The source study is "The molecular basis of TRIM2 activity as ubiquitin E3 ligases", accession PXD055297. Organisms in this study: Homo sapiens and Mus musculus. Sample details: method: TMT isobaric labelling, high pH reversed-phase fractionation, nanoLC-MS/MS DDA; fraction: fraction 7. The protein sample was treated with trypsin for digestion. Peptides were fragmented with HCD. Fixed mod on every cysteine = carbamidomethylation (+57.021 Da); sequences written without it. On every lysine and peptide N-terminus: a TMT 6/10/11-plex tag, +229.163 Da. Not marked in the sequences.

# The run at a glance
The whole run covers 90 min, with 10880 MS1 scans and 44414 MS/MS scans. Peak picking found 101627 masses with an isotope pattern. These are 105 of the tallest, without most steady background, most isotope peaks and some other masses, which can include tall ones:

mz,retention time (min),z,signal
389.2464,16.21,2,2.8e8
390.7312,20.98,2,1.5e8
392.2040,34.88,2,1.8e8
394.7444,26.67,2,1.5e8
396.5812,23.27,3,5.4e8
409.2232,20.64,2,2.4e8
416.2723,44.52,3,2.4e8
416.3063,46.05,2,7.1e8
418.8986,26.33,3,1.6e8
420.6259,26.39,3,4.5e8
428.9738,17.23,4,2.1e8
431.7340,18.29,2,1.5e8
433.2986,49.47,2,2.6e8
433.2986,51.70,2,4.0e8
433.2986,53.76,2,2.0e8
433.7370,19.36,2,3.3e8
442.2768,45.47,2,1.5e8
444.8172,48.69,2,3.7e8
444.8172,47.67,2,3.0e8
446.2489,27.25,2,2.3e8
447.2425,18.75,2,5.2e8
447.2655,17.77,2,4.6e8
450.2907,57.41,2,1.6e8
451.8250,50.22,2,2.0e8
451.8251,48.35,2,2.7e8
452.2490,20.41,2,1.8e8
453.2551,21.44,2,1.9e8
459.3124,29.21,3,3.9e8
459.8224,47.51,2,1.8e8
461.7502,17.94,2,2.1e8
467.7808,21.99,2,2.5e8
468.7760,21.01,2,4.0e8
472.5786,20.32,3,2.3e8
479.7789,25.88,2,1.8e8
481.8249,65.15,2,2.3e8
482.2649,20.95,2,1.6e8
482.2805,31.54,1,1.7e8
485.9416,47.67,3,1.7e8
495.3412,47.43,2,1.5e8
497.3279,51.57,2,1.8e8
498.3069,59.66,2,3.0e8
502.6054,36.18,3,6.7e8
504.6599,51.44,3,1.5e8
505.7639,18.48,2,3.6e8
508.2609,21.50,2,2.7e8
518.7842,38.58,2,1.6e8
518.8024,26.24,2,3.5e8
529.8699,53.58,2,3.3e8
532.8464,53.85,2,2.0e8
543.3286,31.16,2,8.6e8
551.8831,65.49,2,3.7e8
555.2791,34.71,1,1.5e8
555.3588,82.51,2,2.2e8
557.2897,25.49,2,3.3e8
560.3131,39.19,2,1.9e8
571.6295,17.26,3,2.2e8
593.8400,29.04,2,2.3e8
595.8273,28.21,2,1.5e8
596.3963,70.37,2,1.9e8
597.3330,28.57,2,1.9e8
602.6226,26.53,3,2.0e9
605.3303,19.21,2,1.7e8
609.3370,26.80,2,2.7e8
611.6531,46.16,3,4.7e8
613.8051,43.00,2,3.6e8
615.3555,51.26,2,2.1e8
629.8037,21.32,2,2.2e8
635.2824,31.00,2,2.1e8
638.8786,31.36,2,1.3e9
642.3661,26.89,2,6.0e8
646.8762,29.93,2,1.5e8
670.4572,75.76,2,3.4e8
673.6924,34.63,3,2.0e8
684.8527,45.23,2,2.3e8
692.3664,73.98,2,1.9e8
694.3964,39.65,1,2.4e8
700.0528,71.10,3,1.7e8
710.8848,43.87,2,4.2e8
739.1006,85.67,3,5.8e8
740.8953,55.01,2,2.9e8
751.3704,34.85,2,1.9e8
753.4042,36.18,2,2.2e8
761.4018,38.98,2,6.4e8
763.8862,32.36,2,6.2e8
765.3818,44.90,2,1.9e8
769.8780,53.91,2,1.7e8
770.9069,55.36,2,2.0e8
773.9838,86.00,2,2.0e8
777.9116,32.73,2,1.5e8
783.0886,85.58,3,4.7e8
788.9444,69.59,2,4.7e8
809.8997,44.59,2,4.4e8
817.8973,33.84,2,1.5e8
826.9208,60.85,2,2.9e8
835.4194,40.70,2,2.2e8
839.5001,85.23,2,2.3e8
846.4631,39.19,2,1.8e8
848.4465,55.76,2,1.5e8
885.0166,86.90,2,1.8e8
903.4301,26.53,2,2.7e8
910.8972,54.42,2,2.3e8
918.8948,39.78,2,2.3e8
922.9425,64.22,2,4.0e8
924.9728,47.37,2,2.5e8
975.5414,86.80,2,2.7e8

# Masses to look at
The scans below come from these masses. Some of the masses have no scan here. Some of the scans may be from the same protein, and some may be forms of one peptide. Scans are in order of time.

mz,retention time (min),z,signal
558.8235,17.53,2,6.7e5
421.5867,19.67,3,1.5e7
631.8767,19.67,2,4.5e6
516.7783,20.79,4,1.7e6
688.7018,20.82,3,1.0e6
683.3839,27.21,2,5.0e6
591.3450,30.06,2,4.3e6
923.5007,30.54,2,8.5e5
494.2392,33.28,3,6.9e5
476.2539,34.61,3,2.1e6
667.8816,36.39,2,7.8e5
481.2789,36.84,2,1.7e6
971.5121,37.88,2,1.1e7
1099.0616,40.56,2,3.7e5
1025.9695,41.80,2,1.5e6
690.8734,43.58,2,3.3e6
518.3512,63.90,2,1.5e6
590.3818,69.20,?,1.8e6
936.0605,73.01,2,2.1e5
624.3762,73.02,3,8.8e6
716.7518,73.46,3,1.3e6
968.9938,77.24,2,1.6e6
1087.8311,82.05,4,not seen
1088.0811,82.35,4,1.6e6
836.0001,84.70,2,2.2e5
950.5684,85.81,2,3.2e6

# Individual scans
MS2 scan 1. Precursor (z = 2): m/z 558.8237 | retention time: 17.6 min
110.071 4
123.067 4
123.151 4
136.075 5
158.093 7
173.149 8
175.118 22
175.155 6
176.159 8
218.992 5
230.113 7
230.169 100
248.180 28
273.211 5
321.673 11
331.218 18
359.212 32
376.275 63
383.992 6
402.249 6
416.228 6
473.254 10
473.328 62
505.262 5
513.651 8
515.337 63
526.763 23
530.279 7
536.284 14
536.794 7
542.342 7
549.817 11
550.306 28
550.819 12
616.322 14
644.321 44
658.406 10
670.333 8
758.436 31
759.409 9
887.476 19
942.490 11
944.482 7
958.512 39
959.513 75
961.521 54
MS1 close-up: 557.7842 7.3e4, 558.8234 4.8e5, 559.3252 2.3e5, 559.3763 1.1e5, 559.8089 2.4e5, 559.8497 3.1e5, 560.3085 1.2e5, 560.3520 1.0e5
Proposed sequence: EGGGNPK (0.95)
Explained peaks:
y1 376.275
y2 473.328
y6 758.436
b1 359.212
b2 416.228
b3 473.254
b4 530.279
b5 644.321
a1 331.218
a5 616.322
parent-H2O^2 549.817
parent-NH3^2 550.306
whole tag 230.169

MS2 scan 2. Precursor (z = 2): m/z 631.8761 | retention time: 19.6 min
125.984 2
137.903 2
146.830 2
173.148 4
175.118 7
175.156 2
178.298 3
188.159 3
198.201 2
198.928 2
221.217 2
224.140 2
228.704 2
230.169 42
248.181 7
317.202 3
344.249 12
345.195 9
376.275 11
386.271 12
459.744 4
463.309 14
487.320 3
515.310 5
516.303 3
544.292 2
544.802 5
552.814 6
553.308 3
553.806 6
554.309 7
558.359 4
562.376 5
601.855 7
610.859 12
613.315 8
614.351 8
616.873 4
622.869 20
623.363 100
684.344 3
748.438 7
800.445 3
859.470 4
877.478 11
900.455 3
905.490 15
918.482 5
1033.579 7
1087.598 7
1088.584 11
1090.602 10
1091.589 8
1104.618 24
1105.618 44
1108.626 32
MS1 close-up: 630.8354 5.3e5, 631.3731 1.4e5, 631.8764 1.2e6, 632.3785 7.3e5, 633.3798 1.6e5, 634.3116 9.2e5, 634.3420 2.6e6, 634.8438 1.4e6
Proposed sequence: REDAVSK (0.90)
Explained peaks:
y1 376.275
y2 463.309
y3 562.376
y5 748.438
y6 877.478
b1 386.271
b2 515.310
b5 800.445
y6-H2O 859.470
b3-NH3 613.315
b4-NH3 684.344
a2 487.320
parent-H2O^2 622.869
parent-NH3^2 623.363
whole tag 230.169

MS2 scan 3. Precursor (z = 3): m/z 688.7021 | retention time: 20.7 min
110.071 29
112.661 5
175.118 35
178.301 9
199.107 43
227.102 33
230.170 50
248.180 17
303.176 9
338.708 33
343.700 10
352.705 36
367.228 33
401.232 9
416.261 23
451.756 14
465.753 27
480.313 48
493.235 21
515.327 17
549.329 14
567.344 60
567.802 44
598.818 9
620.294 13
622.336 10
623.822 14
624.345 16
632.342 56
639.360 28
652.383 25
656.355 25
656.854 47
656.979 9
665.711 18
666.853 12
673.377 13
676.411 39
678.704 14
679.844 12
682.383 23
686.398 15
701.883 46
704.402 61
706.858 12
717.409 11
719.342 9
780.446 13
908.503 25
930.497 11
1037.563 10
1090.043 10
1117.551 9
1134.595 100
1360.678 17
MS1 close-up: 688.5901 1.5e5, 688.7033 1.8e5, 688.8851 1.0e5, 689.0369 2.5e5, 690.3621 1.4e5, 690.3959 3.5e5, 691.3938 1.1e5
Proposed sequence: HLSHPEPEQQHVIQR (0.99)
Explained peaks:
y1 175.118
y2 303.176
y3 416.261
y4 515.327
y5 652.383
y6 780.446
y7 908.503
y9 1134.595
y9^2 567.802
b1 367.228
b2 480.313
b3 567.344
b4 704.402
b4^2 352.705
b5^2 401.232
b6 930.497
b6^2 465.753
b10^2 706.858
b3-H2O 549.329
b4-H2O 686.398
b4-H2O^2 343.700
a4 676.411
internal PE-CO 199.107
internal PE 227.102
internal PEQQHV 719.342
immonium H 110.071
whole tag 230.170

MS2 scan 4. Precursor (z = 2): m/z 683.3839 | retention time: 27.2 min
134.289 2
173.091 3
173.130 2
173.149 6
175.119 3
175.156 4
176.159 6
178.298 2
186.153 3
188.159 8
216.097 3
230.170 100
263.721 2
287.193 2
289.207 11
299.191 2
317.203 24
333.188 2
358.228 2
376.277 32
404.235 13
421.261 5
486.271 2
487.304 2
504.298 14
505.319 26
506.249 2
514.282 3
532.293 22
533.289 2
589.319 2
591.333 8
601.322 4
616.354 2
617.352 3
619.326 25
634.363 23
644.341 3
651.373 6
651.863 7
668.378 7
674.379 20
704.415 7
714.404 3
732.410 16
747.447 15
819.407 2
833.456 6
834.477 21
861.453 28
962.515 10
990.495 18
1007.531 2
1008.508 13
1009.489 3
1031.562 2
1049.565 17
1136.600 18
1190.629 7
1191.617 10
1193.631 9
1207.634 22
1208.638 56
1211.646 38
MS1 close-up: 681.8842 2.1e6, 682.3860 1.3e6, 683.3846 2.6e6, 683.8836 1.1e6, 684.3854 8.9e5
Proposed sequence: SSQSLEEK (0.99)
Explained peaks:
y1 376.277
y2 505.319
y3 634.363
y4 747.447
y5 834.477
y7 1049.565
b1 317.203
b2 404.235
b3 532.293
b4 619.326
b5 732.410
b6 861.453
b7 990.495
y2-H2O 487.304
y3-H2O 616.354
y7-H2O 1031.562
b3-H2O 514.282
b5-H2O 714.404
a1 289.207
a3 504.298
a4 591.333
a5 704.415
a6 833.456
parent-H2O^2 674.379
internal SQ 216.097
whole tag 230.170

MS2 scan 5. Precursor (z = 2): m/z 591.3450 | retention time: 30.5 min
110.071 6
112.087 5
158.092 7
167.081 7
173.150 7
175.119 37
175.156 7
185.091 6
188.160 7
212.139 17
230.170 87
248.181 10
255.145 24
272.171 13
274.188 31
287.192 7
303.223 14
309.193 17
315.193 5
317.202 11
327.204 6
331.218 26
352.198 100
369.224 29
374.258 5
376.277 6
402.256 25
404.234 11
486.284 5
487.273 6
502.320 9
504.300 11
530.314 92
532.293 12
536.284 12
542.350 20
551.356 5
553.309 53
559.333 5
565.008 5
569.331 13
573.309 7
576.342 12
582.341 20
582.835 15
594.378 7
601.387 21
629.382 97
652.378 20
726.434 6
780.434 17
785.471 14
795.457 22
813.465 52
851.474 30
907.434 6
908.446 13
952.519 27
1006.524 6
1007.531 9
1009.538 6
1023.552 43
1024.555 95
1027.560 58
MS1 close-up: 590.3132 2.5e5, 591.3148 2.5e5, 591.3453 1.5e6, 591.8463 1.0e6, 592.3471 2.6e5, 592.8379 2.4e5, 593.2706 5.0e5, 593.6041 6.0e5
Proposed sequence: TAQVPSPPR (0.99)
Explained peaks:
y1 175.119
y2 272.171
y3 369.224
y5 553.309
y6 652.378
y7 780.434
y8 851.474
b1 331.218
b2 402.256
b3 530.314
b4 629.382
b5 726.434
b6 813.465
y1-NH3 158.092
y2-NH3 255.145
y3-NH3 352.198
y5-NH3 536.284
b6-H2O 795.457
a1 303.223
a2 374.258
a3 502.320
a4 601.387
a6 785.471
parent-H2O^2 582.341
parent-NH3^2 582.835
internal PS-H2O 167.081
internal PS 185.091
immonium R-NH3 112.087
whole tag 230.170

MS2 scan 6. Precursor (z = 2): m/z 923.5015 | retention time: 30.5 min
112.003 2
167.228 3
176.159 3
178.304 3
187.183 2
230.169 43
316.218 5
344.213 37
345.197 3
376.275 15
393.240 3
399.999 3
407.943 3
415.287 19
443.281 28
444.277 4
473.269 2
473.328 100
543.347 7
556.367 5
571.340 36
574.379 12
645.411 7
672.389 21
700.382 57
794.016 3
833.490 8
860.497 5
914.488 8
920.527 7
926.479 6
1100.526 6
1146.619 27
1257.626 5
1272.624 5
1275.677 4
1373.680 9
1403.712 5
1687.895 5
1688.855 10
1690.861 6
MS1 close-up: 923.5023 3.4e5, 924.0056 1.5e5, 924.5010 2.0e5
Proposed sequence: NVQEPESSTATPK (0.99)
Explained peaks:
y1 376.275
y2 473.328
y3 574.379
y4 645.411
y6 833.490
y7 920.527
y9 1146.619
y10 1275.677
y11 1403.712
b1 344.213
b2 443.281
b3 571.340
b4 700.382
b6 926.479
b10 1272.624
b11 1373.680
y3-H2O 556.367
a1 316.218
a2 415.287
a3 543.347
a4 672.389
parent-H2O^2 914.488
whole tag 230.169

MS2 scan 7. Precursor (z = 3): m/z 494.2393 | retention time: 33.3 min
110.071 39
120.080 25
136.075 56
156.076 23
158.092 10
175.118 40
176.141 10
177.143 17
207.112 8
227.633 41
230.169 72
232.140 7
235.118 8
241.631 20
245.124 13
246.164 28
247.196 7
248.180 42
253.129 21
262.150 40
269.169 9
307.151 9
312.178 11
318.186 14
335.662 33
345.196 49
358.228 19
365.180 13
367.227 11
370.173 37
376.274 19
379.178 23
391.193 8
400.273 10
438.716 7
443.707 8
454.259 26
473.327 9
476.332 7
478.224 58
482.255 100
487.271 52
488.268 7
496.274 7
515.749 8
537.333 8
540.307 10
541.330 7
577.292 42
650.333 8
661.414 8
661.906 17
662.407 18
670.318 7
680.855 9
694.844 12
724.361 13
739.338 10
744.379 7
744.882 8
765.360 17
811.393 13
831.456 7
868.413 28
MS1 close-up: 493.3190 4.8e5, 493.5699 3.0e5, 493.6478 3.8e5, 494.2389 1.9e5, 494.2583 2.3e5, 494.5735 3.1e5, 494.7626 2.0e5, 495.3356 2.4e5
Proposed sequence: DHMGSFVSESR (0.99)
Explained peaks:
y1 175.118
y2 262.150
y3 391.193
y4 478.224
y5 577.292
y6 724.361
y7 811.393
y8 868.413
b1 345.196
b2 482.255
b2^2 241.631
b3^2 307.151
b4 670.318
b4^2 335.662
b5^2 379.178
y1-NH3 158.092
y2-NH3 245.124
b5-H2O 739.338
b5-H2O^2 370.173
b6-H2O^2 443.707
a2 454.259
immonium H 110.071
immonium F 120.080
whole tag 230.169

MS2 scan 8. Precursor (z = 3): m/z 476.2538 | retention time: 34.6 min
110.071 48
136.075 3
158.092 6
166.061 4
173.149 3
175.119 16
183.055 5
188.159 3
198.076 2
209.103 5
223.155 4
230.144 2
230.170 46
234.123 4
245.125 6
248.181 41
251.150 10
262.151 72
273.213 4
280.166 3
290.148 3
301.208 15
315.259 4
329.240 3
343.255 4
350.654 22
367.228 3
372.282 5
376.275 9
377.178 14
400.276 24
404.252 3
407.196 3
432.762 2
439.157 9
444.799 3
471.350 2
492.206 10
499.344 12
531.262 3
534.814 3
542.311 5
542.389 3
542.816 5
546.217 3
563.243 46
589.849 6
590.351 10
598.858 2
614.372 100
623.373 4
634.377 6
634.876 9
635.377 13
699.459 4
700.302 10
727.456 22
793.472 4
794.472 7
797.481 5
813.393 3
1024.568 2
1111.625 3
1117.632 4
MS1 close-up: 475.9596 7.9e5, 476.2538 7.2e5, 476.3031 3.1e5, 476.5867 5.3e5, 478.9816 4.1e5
Proposed sequence: AVVDLHADDSR (0.99)
Explained peaks:
y1 175.119
y2 262.151
y3 377.178
y4 492.206
y5 563.243
y6 700.302
y6^2 350.654
y7 813.393
y7^2 407.196
b1 301.208
b2 400.276
b3 499.344
b4 614.372
b5 727.456
b6^2 432.762
y1-NH3 158.092
y2-NH3 245.125
y5-NH3 546.217
a1 273.213
a2 372.282
a3 471.350
a5 699.459
internal HA 209.103
internal LH-CO 223.155
internal LH 251.150
internal HADD 439.157
immonium H 110.071
whole tag 230.170

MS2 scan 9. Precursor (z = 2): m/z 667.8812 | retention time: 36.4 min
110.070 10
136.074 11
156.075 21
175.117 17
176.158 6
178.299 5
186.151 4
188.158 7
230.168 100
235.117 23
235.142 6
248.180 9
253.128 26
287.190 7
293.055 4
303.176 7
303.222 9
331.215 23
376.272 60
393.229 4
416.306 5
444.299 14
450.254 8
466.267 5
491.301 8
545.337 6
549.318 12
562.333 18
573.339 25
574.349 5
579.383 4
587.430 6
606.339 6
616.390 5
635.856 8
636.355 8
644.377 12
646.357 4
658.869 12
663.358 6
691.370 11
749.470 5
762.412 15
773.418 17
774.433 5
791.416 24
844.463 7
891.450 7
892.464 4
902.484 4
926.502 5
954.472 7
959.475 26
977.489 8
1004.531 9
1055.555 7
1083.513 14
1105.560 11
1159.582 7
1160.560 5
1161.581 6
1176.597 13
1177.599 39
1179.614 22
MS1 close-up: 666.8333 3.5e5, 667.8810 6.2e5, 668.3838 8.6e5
Proposed sequence: TLEAEADK (0.99)
Explained peaks:
y1 376.272
y2 491.301
y3 562.333
y4 691.370
y5 762.412
y6 891.450
y7 1004.531
b1 331.215
b2 444.299
b3 573.339
b4 644.377
b5 773.418
b6 844.463
b7 959.475
a1 303.222
a2 416.306
a3 545.337
parent-H2O^2 658.869
whole tag 230.168

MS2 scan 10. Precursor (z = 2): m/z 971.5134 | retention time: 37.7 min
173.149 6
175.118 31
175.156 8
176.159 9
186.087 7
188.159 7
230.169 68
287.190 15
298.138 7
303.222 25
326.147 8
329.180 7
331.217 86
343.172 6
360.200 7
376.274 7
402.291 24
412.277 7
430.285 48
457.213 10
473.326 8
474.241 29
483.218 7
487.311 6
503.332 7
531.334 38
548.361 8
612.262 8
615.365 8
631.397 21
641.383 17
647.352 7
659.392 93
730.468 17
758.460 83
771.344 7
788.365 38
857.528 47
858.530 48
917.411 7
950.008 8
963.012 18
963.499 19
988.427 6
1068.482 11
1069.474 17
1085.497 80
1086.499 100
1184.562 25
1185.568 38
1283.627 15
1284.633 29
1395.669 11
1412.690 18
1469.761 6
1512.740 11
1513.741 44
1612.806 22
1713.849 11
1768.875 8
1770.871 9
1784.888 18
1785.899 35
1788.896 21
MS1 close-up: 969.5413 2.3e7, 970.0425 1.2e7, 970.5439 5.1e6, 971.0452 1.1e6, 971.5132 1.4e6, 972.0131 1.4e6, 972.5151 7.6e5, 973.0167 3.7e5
Proposed sequence: TVTQVVPAEGQENGQR (0.99)
Explained peaks:
y1 175.118
y3 360.200
y4 474.241
y7 788.365
y8 917.411
y10 1085.497
y11 1184.562
y12 1283.627
y14 1512.740
b1 331.217
b2 430.285
b3 531.334
b4 659.392
b5 758.460
b6 857.528
y3-NH3 343.172
y4-NH3 457.213
y7-NH3 771.344
b2-H2O 412.277
b4-H2O 641.383
a1 303.222
a2 402.291
a4 631.397
a5 730.468
internal GQ 186.087
internal PAE 298.138
internal VTQ 329.180
internal PAEGQ 483.218
internal PAEGQE 612.262
whole tag 230.169
b6 M+1 858.530
y10 M+1 1086.499

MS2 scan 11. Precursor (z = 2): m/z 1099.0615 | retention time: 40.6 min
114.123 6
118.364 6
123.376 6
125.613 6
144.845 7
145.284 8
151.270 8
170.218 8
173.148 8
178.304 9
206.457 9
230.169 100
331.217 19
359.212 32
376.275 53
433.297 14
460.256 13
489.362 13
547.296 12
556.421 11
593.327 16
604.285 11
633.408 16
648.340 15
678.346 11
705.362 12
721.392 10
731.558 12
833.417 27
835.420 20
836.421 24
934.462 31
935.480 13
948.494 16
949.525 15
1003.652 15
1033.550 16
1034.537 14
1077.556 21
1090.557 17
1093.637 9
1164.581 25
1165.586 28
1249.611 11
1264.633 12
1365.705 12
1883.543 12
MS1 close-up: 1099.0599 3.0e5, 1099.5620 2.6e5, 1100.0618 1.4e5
Proposed sequence: ETSTGQTVSELNQCGK (0.99)
Explained peaks:
y1 376.275
y2 433.297
y3 593.327
y4 721.392
y5 835.420
y7 1077.556
y8 1164.581
b1 359.212
b2 460.256
b3 547.296
b4 648.340
b5 705.362
b6 833.417
b7 934.462
b10 1249.611
a1 331.217
parent-NH3^2 1090.557
whole tag 230.169
y8 M+1 1165.586

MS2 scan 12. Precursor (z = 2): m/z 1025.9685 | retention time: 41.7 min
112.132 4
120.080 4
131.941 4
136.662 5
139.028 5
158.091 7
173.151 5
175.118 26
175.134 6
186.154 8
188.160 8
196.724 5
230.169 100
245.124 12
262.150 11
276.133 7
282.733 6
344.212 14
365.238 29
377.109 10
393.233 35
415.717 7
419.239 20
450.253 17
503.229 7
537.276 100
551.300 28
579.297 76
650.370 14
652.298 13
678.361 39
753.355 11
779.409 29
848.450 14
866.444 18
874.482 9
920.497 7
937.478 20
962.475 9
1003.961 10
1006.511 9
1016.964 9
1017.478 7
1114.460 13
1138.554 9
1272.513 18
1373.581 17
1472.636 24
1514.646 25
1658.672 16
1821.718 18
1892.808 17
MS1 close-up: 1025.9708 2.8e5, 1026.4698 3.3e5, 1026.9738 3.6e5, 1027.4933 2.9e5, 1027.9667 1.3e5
Proposed sequence: YGEVTSASNCTDFQSR (0.99)
Explained peaks:
y1 175.118
y2 262.150
y4 537.276
y5 652.298
y6 753.355
y9 1114.460
y11 1272.513
y12 1373.581
y13 1472.636
b1 393.233
b2 450.253
b3 579.297
b4 678.361
b5 779.409
b6 866.444
b7 937.478
b9 1138.554
b12 1514.646
y1-NH3 158.091
y2-NH3 245.124
b8-H2O 1006.511
a1 365.238
a3 551.300
a4 650.370
parent-H2O^2 1016.964
internal FQ 276.133
internal CTD 377.109
immonium F 120.080
whole tag 230.169

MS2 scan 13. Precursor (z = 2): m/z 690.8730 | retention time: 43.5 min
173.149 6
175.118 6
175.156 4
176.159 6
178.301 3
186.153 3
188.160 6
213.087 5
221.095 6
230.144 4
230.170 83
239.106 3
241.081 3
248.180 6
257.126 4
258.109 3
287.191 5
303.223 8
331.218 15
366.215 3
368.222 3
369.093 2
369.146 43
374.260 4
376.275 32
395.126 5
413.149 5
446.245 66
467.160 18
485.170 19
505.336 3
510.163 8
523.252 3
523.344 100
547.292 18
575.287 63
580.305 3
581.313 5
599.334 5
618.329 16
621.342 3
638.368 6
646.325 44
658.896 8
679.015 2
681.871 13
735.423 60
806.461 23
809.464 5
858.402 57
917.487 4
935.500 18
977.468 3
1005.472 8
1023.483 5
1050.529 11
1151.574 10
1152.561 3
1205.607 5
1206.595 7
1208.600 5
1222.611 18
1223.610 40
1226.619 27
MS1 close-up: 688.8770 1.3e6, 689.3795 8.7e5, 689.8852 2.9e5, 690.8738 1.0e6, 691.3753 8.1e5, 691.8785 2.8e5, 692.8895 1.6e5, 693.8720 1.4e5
Proposed sequence: TDEAPDFK (0.99)
Explained peaks:
y1 376.275
y2 523.344
y3 638.368
y4 735.423
y5 806.461
y6 935.500
y7 1050.529
b1 331.218
b2 446.245
b3 575.287
b4 646.325
b6 858.402
b7 1005.472
y2-H2O 505.336
y3-NH3 621.342
y6-H2O 917.487
a1 303.223
a3 547.292
a4 618.329
parent-H2O^2 681.871
internal PD 213.087
whole tag 230.170

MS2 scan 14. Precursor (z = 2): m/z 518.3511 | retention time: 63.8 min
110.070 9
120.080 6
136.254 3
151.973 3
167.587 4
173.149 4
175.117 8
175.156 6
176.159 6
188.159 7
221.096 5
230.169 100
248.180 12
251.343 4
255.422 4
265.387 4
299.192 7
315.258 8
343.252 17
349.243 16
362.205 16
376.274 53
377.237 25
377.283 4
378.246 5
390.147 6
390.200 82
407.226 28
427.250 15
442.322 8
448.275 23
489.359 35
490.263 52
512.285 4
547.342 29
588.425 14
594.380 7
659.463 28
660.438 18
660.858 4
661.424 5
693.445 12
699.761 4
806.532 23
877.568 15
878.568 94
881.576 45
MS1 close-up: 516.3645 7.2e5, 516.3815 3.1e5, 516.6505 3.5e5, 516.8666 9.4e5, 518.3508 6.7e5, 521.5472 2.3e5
Proposed sequence: none found

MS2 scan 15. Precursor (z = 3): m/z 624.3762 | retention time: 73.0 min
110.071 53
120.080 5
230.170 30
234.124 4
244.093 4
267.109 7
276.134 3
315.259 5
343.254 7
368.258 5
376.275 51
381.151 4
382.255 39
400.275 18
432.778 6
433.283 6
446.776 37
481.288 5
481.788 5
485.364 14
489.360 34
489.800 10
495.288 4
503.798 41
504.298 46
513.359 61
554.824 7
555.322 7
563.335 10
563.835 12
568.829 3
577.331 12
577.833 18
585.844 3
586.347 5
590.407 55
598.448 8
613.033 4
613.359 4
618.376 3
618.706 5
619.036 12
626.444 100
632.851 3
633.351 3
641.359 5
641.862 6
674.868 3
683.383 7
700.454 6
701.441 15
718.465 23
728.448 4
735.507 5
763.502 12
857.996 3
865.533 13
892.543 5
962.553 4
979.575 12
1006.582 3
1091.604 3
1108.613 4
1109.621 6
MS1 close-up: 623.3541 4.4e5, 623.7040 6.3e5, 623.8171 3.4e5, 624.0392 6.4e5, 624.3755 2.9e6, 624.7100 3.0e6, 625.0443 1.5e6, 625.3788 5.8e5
Proposed sequence: IGILHENFQTLK (0.99)
Explained peaks:
y1 376.275
y2 489.360
y3 590.407
y4 718.465
y5 865.533
y6 979.575
y7 1108.613
b1 343.254
b2 400.275
b3 513.359
b4 626.444
b5 763.502
b5^2 382.255
b6 892.543
b6^2 446.776
b7 1006.582
b7^2 503.798
b8^2 577.331
b9^2 641.359
y4-H2O 700.454
y4-NH3 701.441
y6-NH3 962.553
y6-H2O^2 481.288
b7-NH3^2 495.288
b9-NH3^2 632.851
a1 315.259
a3 485.364
a4 598.448
a5 735.507
parent-H2O^3 618.376
parent-NH3^3 618.706
internal EN 244.093
internal HE 267.109
internal FQ 276.134
internal HEN 381.151
immonium H 110.071
immonium F 120.080
whole tag 230.170
y6-H2O^2 M+1 481.788
b7^2 M+1 504.298
b9-NH3^2 M+1 633.351
b9^2 M+1 641.862
y7 M+1 1109.621

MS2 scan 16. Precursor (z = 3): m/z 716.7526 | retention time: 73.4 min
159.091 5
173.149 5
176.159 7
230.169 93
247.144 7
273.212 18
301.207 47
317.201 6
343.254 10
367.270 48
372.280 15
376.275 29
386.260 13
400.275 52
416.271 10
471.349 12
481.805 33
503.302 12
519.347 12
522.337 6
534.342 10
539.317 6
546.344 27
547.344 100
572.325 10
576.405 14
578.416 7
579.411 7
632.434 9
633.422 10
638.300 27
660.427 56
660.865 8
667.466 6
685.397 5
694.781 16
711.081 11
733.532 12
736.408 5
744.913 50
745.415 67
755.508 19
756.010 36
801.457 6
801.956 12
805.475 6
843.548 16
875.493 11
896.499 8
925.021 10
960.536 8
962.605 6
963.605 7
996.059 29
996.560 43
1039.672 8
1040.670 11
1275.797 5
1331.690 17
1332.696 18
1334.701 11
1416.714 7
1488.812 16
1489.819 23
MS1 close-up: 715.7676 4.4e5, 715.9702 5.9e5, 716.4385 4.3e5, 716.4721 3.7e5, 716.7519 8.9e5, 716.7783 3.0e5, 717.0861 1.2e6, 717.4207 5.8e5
Proposed sequence: AVFIPAGWDNDKK (0.99)
Explained peaks:
y1 376.275
y2 733.532
y2^2 367.270
y4 962.605
y4^2 481.805
y5^2 539.317
y7^2 660.865
y9 1488.812
y9^2 744.913
y10^2 801.457
b1 301.207
b2 400.275
b3 547.344
b4 660.427
y3-NH3^2 416.271
a1 273.212
a2 372.280
a3 519.347
a4 632.434
parent-NH3^3 711.081
internal VF 247.144
immonium W 159.091
whole tag 230.169
y9^2 M+1 745.415
y4 M+1 963.605
y9 M+1 1489.819

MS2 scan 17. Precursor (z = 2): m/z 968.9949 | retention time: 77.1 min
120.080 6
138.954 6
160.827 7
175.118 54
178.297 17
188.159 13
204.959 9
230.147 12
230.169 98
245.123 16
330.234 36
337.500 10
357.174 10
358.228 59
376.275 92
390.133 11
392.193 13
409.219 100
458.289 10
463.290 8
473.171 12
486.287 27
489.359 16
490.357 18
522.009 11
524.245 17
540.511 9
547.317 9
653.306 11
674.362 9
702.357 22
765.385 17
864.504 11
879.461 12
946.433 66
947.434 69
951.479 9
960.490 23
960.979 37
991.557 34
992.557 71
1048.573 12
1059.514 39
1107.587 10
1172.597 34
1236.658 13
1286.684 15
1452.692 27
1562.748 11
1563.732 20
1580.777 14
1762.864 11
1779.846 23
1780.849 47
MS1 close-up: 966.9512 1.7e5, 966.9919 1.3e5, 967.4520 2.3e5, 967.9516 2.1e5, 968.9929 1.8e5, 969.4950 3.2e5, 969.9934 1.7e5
Proposed sequence: QQSEEDLLLQDFSR (0.99)
Explained peaks:
y1 175.118
y3 409.219
y4 524.245
y6 765.385
y8 991.557
b1 358.228
b2 486.287
b4 702.357
b6 946.433
b7 1059.514
b8 1172.597
b13 1762.864
y2-NH3 245.123
y3-NH3 392.193
a1 330.234
a2 458.289
a4 674.362
internal LQD 357.174
immonium F 120.080
whole tag 230.169
b6 M+1 947.434

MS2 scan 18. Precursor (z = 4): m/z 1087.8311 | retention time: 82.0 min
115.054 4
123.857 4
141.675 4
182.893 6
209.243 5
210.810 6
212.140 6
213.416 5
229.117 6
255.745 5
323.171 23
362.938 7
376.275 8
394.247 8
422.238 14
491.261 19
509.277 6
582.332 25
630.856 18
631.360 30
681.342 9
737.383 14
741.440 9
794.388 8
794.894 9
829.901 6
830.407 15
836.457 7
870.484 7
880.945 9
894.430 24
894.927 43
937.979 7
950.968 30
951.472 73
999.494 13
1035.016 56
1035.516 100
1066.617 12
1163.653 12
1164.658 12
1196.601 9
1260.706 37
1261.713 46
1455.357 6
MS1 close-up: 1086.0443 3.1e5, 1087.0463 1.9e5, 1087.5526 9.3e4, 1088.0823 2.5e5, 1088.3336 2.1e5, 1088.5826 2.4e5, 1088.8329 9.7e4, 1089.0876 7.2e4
Proposed sequence: EEEEEKEPEAELPAPPQVSVEVALPPPVEHEVK (0.90)
Explained peaks:
y1 376.275
y4 741.440
y5 870.484
y8 1163.653
y8^2 582.332
y9 1260.706
y9^2 630.856
b7^2 681.342
b9^2 794.388
b10^2 829.901
b11^2 894.430
b12^2 950.968
b13^2 999.494
b14^2 1035.016
internal PPQ 323.171
internal PPQV 422.238
internal PAPPQ 491.261
b9^2 M+1 794.894
b11^2 M+1 894.927
b14^2 M+1 1035.516
y8 M+1 1164.658
y9 M+1 1261.713

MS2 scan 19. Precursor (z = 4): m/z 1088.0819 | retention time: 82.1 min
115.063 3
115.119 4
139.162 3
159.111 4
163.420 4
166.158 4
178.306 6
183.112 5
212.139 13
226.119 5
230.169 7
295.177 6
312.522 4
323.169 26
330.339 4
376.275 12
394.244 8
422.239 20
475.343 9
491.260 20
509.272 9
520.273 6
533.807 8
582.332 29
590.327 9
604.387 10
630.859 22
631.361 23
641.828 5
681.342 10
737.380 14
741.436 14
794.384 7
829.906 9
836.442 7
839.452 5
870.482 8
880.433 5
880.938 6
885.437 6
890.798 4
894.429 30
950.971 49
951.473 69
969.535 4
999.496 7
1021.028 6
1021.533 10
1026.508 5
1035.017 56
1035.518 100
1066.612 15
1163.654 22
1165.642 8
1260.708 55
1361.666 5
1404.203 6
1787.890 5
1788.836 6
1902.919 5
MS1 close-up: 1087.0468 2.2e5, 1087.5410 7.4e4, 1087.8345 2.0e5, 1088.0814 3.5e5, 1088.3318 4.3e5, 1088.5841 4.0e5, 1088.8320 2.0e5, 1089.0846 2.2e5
Proposed sequence: EEEEEKEPEAELPAPPQVSVEVALPPPVEHEVK as its M+1 isotope (0.90)
Explained peaks:
y1 376.275
y2 475.343
y3 604.387
y4 741.436
y5 870.482
y7 1066.612
y7^2 533.807
y8 1163.654
y8^2 582.332
y9 1260.708
y9^2 630.859
b7 1361.666
b7^2 681.342
b9^2 794.384
b10^2 829.906
b11^2 894.429
b12^2 950.971
b13^2 999.496
b14^2 1035.017
b14-NH3^2 1026.508
internal PQ 226.119
internal PPQ 323.169
internal PPQV 422.239
internal PAPPQ 491.260
internal PPQVS 509.272
internal PPPVE 520.273
internal PAPPQV 590.327
whole tag 230.169
y9^2 M+1 631.361
b12^2 M+1 951.473
b14^2 M+1 1035.518

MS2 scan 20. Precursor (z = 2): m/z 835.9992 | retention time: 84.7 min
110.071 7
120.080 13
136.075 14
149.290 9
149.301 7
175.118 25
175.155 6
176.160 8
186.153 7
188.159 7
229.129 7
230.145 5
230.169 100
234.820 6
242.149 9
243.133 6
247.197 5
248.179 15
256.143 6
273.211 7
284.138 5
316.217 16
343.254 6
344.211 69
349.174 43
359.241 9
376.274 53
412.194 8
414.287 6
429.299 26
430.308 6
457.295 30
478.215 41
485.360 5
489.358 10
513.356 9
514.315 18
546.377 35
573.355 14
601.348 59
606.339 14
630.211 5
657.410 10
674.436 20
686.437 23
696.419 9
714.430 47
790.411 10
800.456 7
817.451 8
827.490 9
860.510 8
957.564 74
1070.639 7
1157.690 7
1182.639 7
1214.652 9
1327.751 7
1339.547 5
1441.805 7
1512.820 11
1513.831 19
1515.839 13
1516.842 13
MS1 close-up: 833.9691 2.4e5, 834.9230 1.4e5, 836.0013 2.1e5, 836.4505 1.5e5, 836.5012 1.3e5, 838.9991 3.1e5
Proposed sequence: NLGSLPWQGLK (0.99)
Explained peaks:
y1 376.274
y2 489.358
y3 546.377
y4 674.436
y5 860.510
y6 957.564
y8 1157.690
b1 344.211
b2 457.295
b3 514.315
b4 601.348
b5 714.430
b9 1182.639
y4-NH3 657.410
b5-H2O 696.419
a1 316.217
a2 429.299
a4 573.355
a5 686.437
parent-NH3^2 827.490
internal PW-CO 256.143
internal PW 284.138
internal PWQ 412.194
whole tag 230.169

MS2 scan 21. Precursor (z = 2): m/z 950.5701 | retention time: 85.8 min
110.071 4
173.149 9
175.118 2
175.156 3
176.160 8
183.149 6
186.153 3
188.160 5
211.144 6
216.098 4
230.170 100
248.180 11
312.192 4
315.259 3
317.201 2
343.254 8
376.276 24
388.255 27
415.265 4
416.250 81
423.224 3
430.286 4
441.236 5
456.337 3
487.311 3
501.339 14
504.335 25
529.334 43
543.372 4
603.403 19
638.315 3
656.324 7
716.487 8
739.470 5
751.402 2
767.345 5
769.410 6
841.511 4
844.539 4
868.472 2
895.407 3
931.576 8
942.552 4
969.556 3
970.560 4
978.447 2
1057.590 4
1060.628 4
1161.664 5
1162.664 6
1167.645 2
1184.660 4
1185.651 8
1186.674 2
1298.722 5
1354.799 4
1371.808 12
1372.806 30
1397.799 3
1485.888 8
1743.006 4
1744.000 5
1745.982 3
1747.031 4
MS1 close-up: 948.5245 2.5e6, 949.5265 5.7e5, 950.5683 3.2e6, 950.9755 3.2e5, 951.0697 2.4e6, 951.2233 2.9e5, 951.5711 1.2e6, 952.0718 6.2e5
Proposed sequence: WLPLTESQIVQK (0.99)
Explained peaks:
y1 376.276
y2 504.335
y3 603.403
y4 716.487
y5 844.539
y6 931.576
y7 1060.628
y8 1161.664
y10 1371.808
b1 416.250
b2 529.334
b4 739.470
b6 969.556
b8 1184.660
y2-NH3 487.311
a1 388.255
a2 501.339
internal LP-CO 183.149
internal LP 211.144
internal SQ 216.098
internal PLT 312.192
internal PLTE 441.236
internal PLTESQ 656.324
whole tag 230.170
y8 M+1 1162.664

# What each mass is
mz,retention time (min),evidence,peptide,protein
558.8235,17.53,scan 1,EGGGNPK,Tln2
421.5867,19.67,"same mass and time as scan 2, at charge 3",REDAVSK,Ssr3
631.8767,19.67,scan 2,REDAVSK,Ssr3
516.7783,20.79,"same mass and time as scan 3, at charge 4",HLSHPEPEQQHVIQR,Acin1
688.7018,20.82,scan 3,HLSHPEPEQQHVIQR,Acin1
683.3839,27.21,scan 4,SSQSLEEK,Acin1
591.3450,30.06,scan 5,TAQVPSPPR,Acin1
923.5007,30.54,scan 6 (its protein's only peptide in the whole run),NVQEPESSTATPK,Kif26b (rests on one peptide)
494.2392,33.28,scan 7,DHMGSFVSESR,Abcb8
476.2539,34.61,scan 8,AVVDLHADDSR,Acin1
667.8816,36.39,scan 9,TLEAEADK,Oma1
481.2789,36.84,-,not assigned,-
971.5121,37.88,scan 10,TVTQVVPAEGQENGQR,Acin1
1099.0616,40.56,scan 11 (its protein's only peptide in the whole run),ETSTGQTVSELNQCGK,Zfp266 (rests on one peptide)
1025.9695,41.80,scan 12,YGEVTSASNCTDFQSR,Sars2
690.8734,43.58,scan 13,TDEAPDFK,Itsn1
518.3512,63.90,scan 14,not assigned,-
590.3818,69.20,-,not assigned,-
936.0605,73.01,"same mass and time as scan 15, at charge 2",IGILHENFQTLK,Dync1li1
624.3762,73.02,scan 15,IGILHENFQTLK,Dync1li1
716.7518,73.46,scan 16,AVFIPAGWDNDKK,Dync1li1
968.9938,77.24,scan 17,QQSEEDLLLQDFSR,Ssr3
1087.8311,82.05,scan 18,EEEEEKEPEAELPAPPQVSVEVALPPPVEHEVK,Acin1
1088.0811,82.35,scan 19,EEEEEKEPEAELPAPPQVSVEVALPPPVEHEVK as its M+1 isotope,Acin1
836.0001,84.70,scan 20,NLGSLPWQGLK,Csnk1e (or a close relative)
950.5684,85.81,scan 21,WLPLTESQIVQK,Acin1

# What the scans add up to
- Scans 2 and 17: 2 peptides of Translocon-associated protein subunit gamma (Ssr3, Q9DCF9). These scans cover residues 9-22 and 92-98 of its 185 residues.
- Scans 3, 4, 5, 8, 10, 18, 19 and 21: 7 peptides of Apoptotic chromatin condensation inducer in the nucleus (Acin1, Q9JIX8). These scans cover residues 379-386, 708-722, 886-896, 920-968, 998-1006 and 1225-1236 of its 1338 residues.
- Scans 15 and 16: 2 peptides of Cytoplasmic dynein 1 light intermediate chain 1 (Dync1li1, Q8R1Q8). These scans cover residues 320-344 of its 523 residues.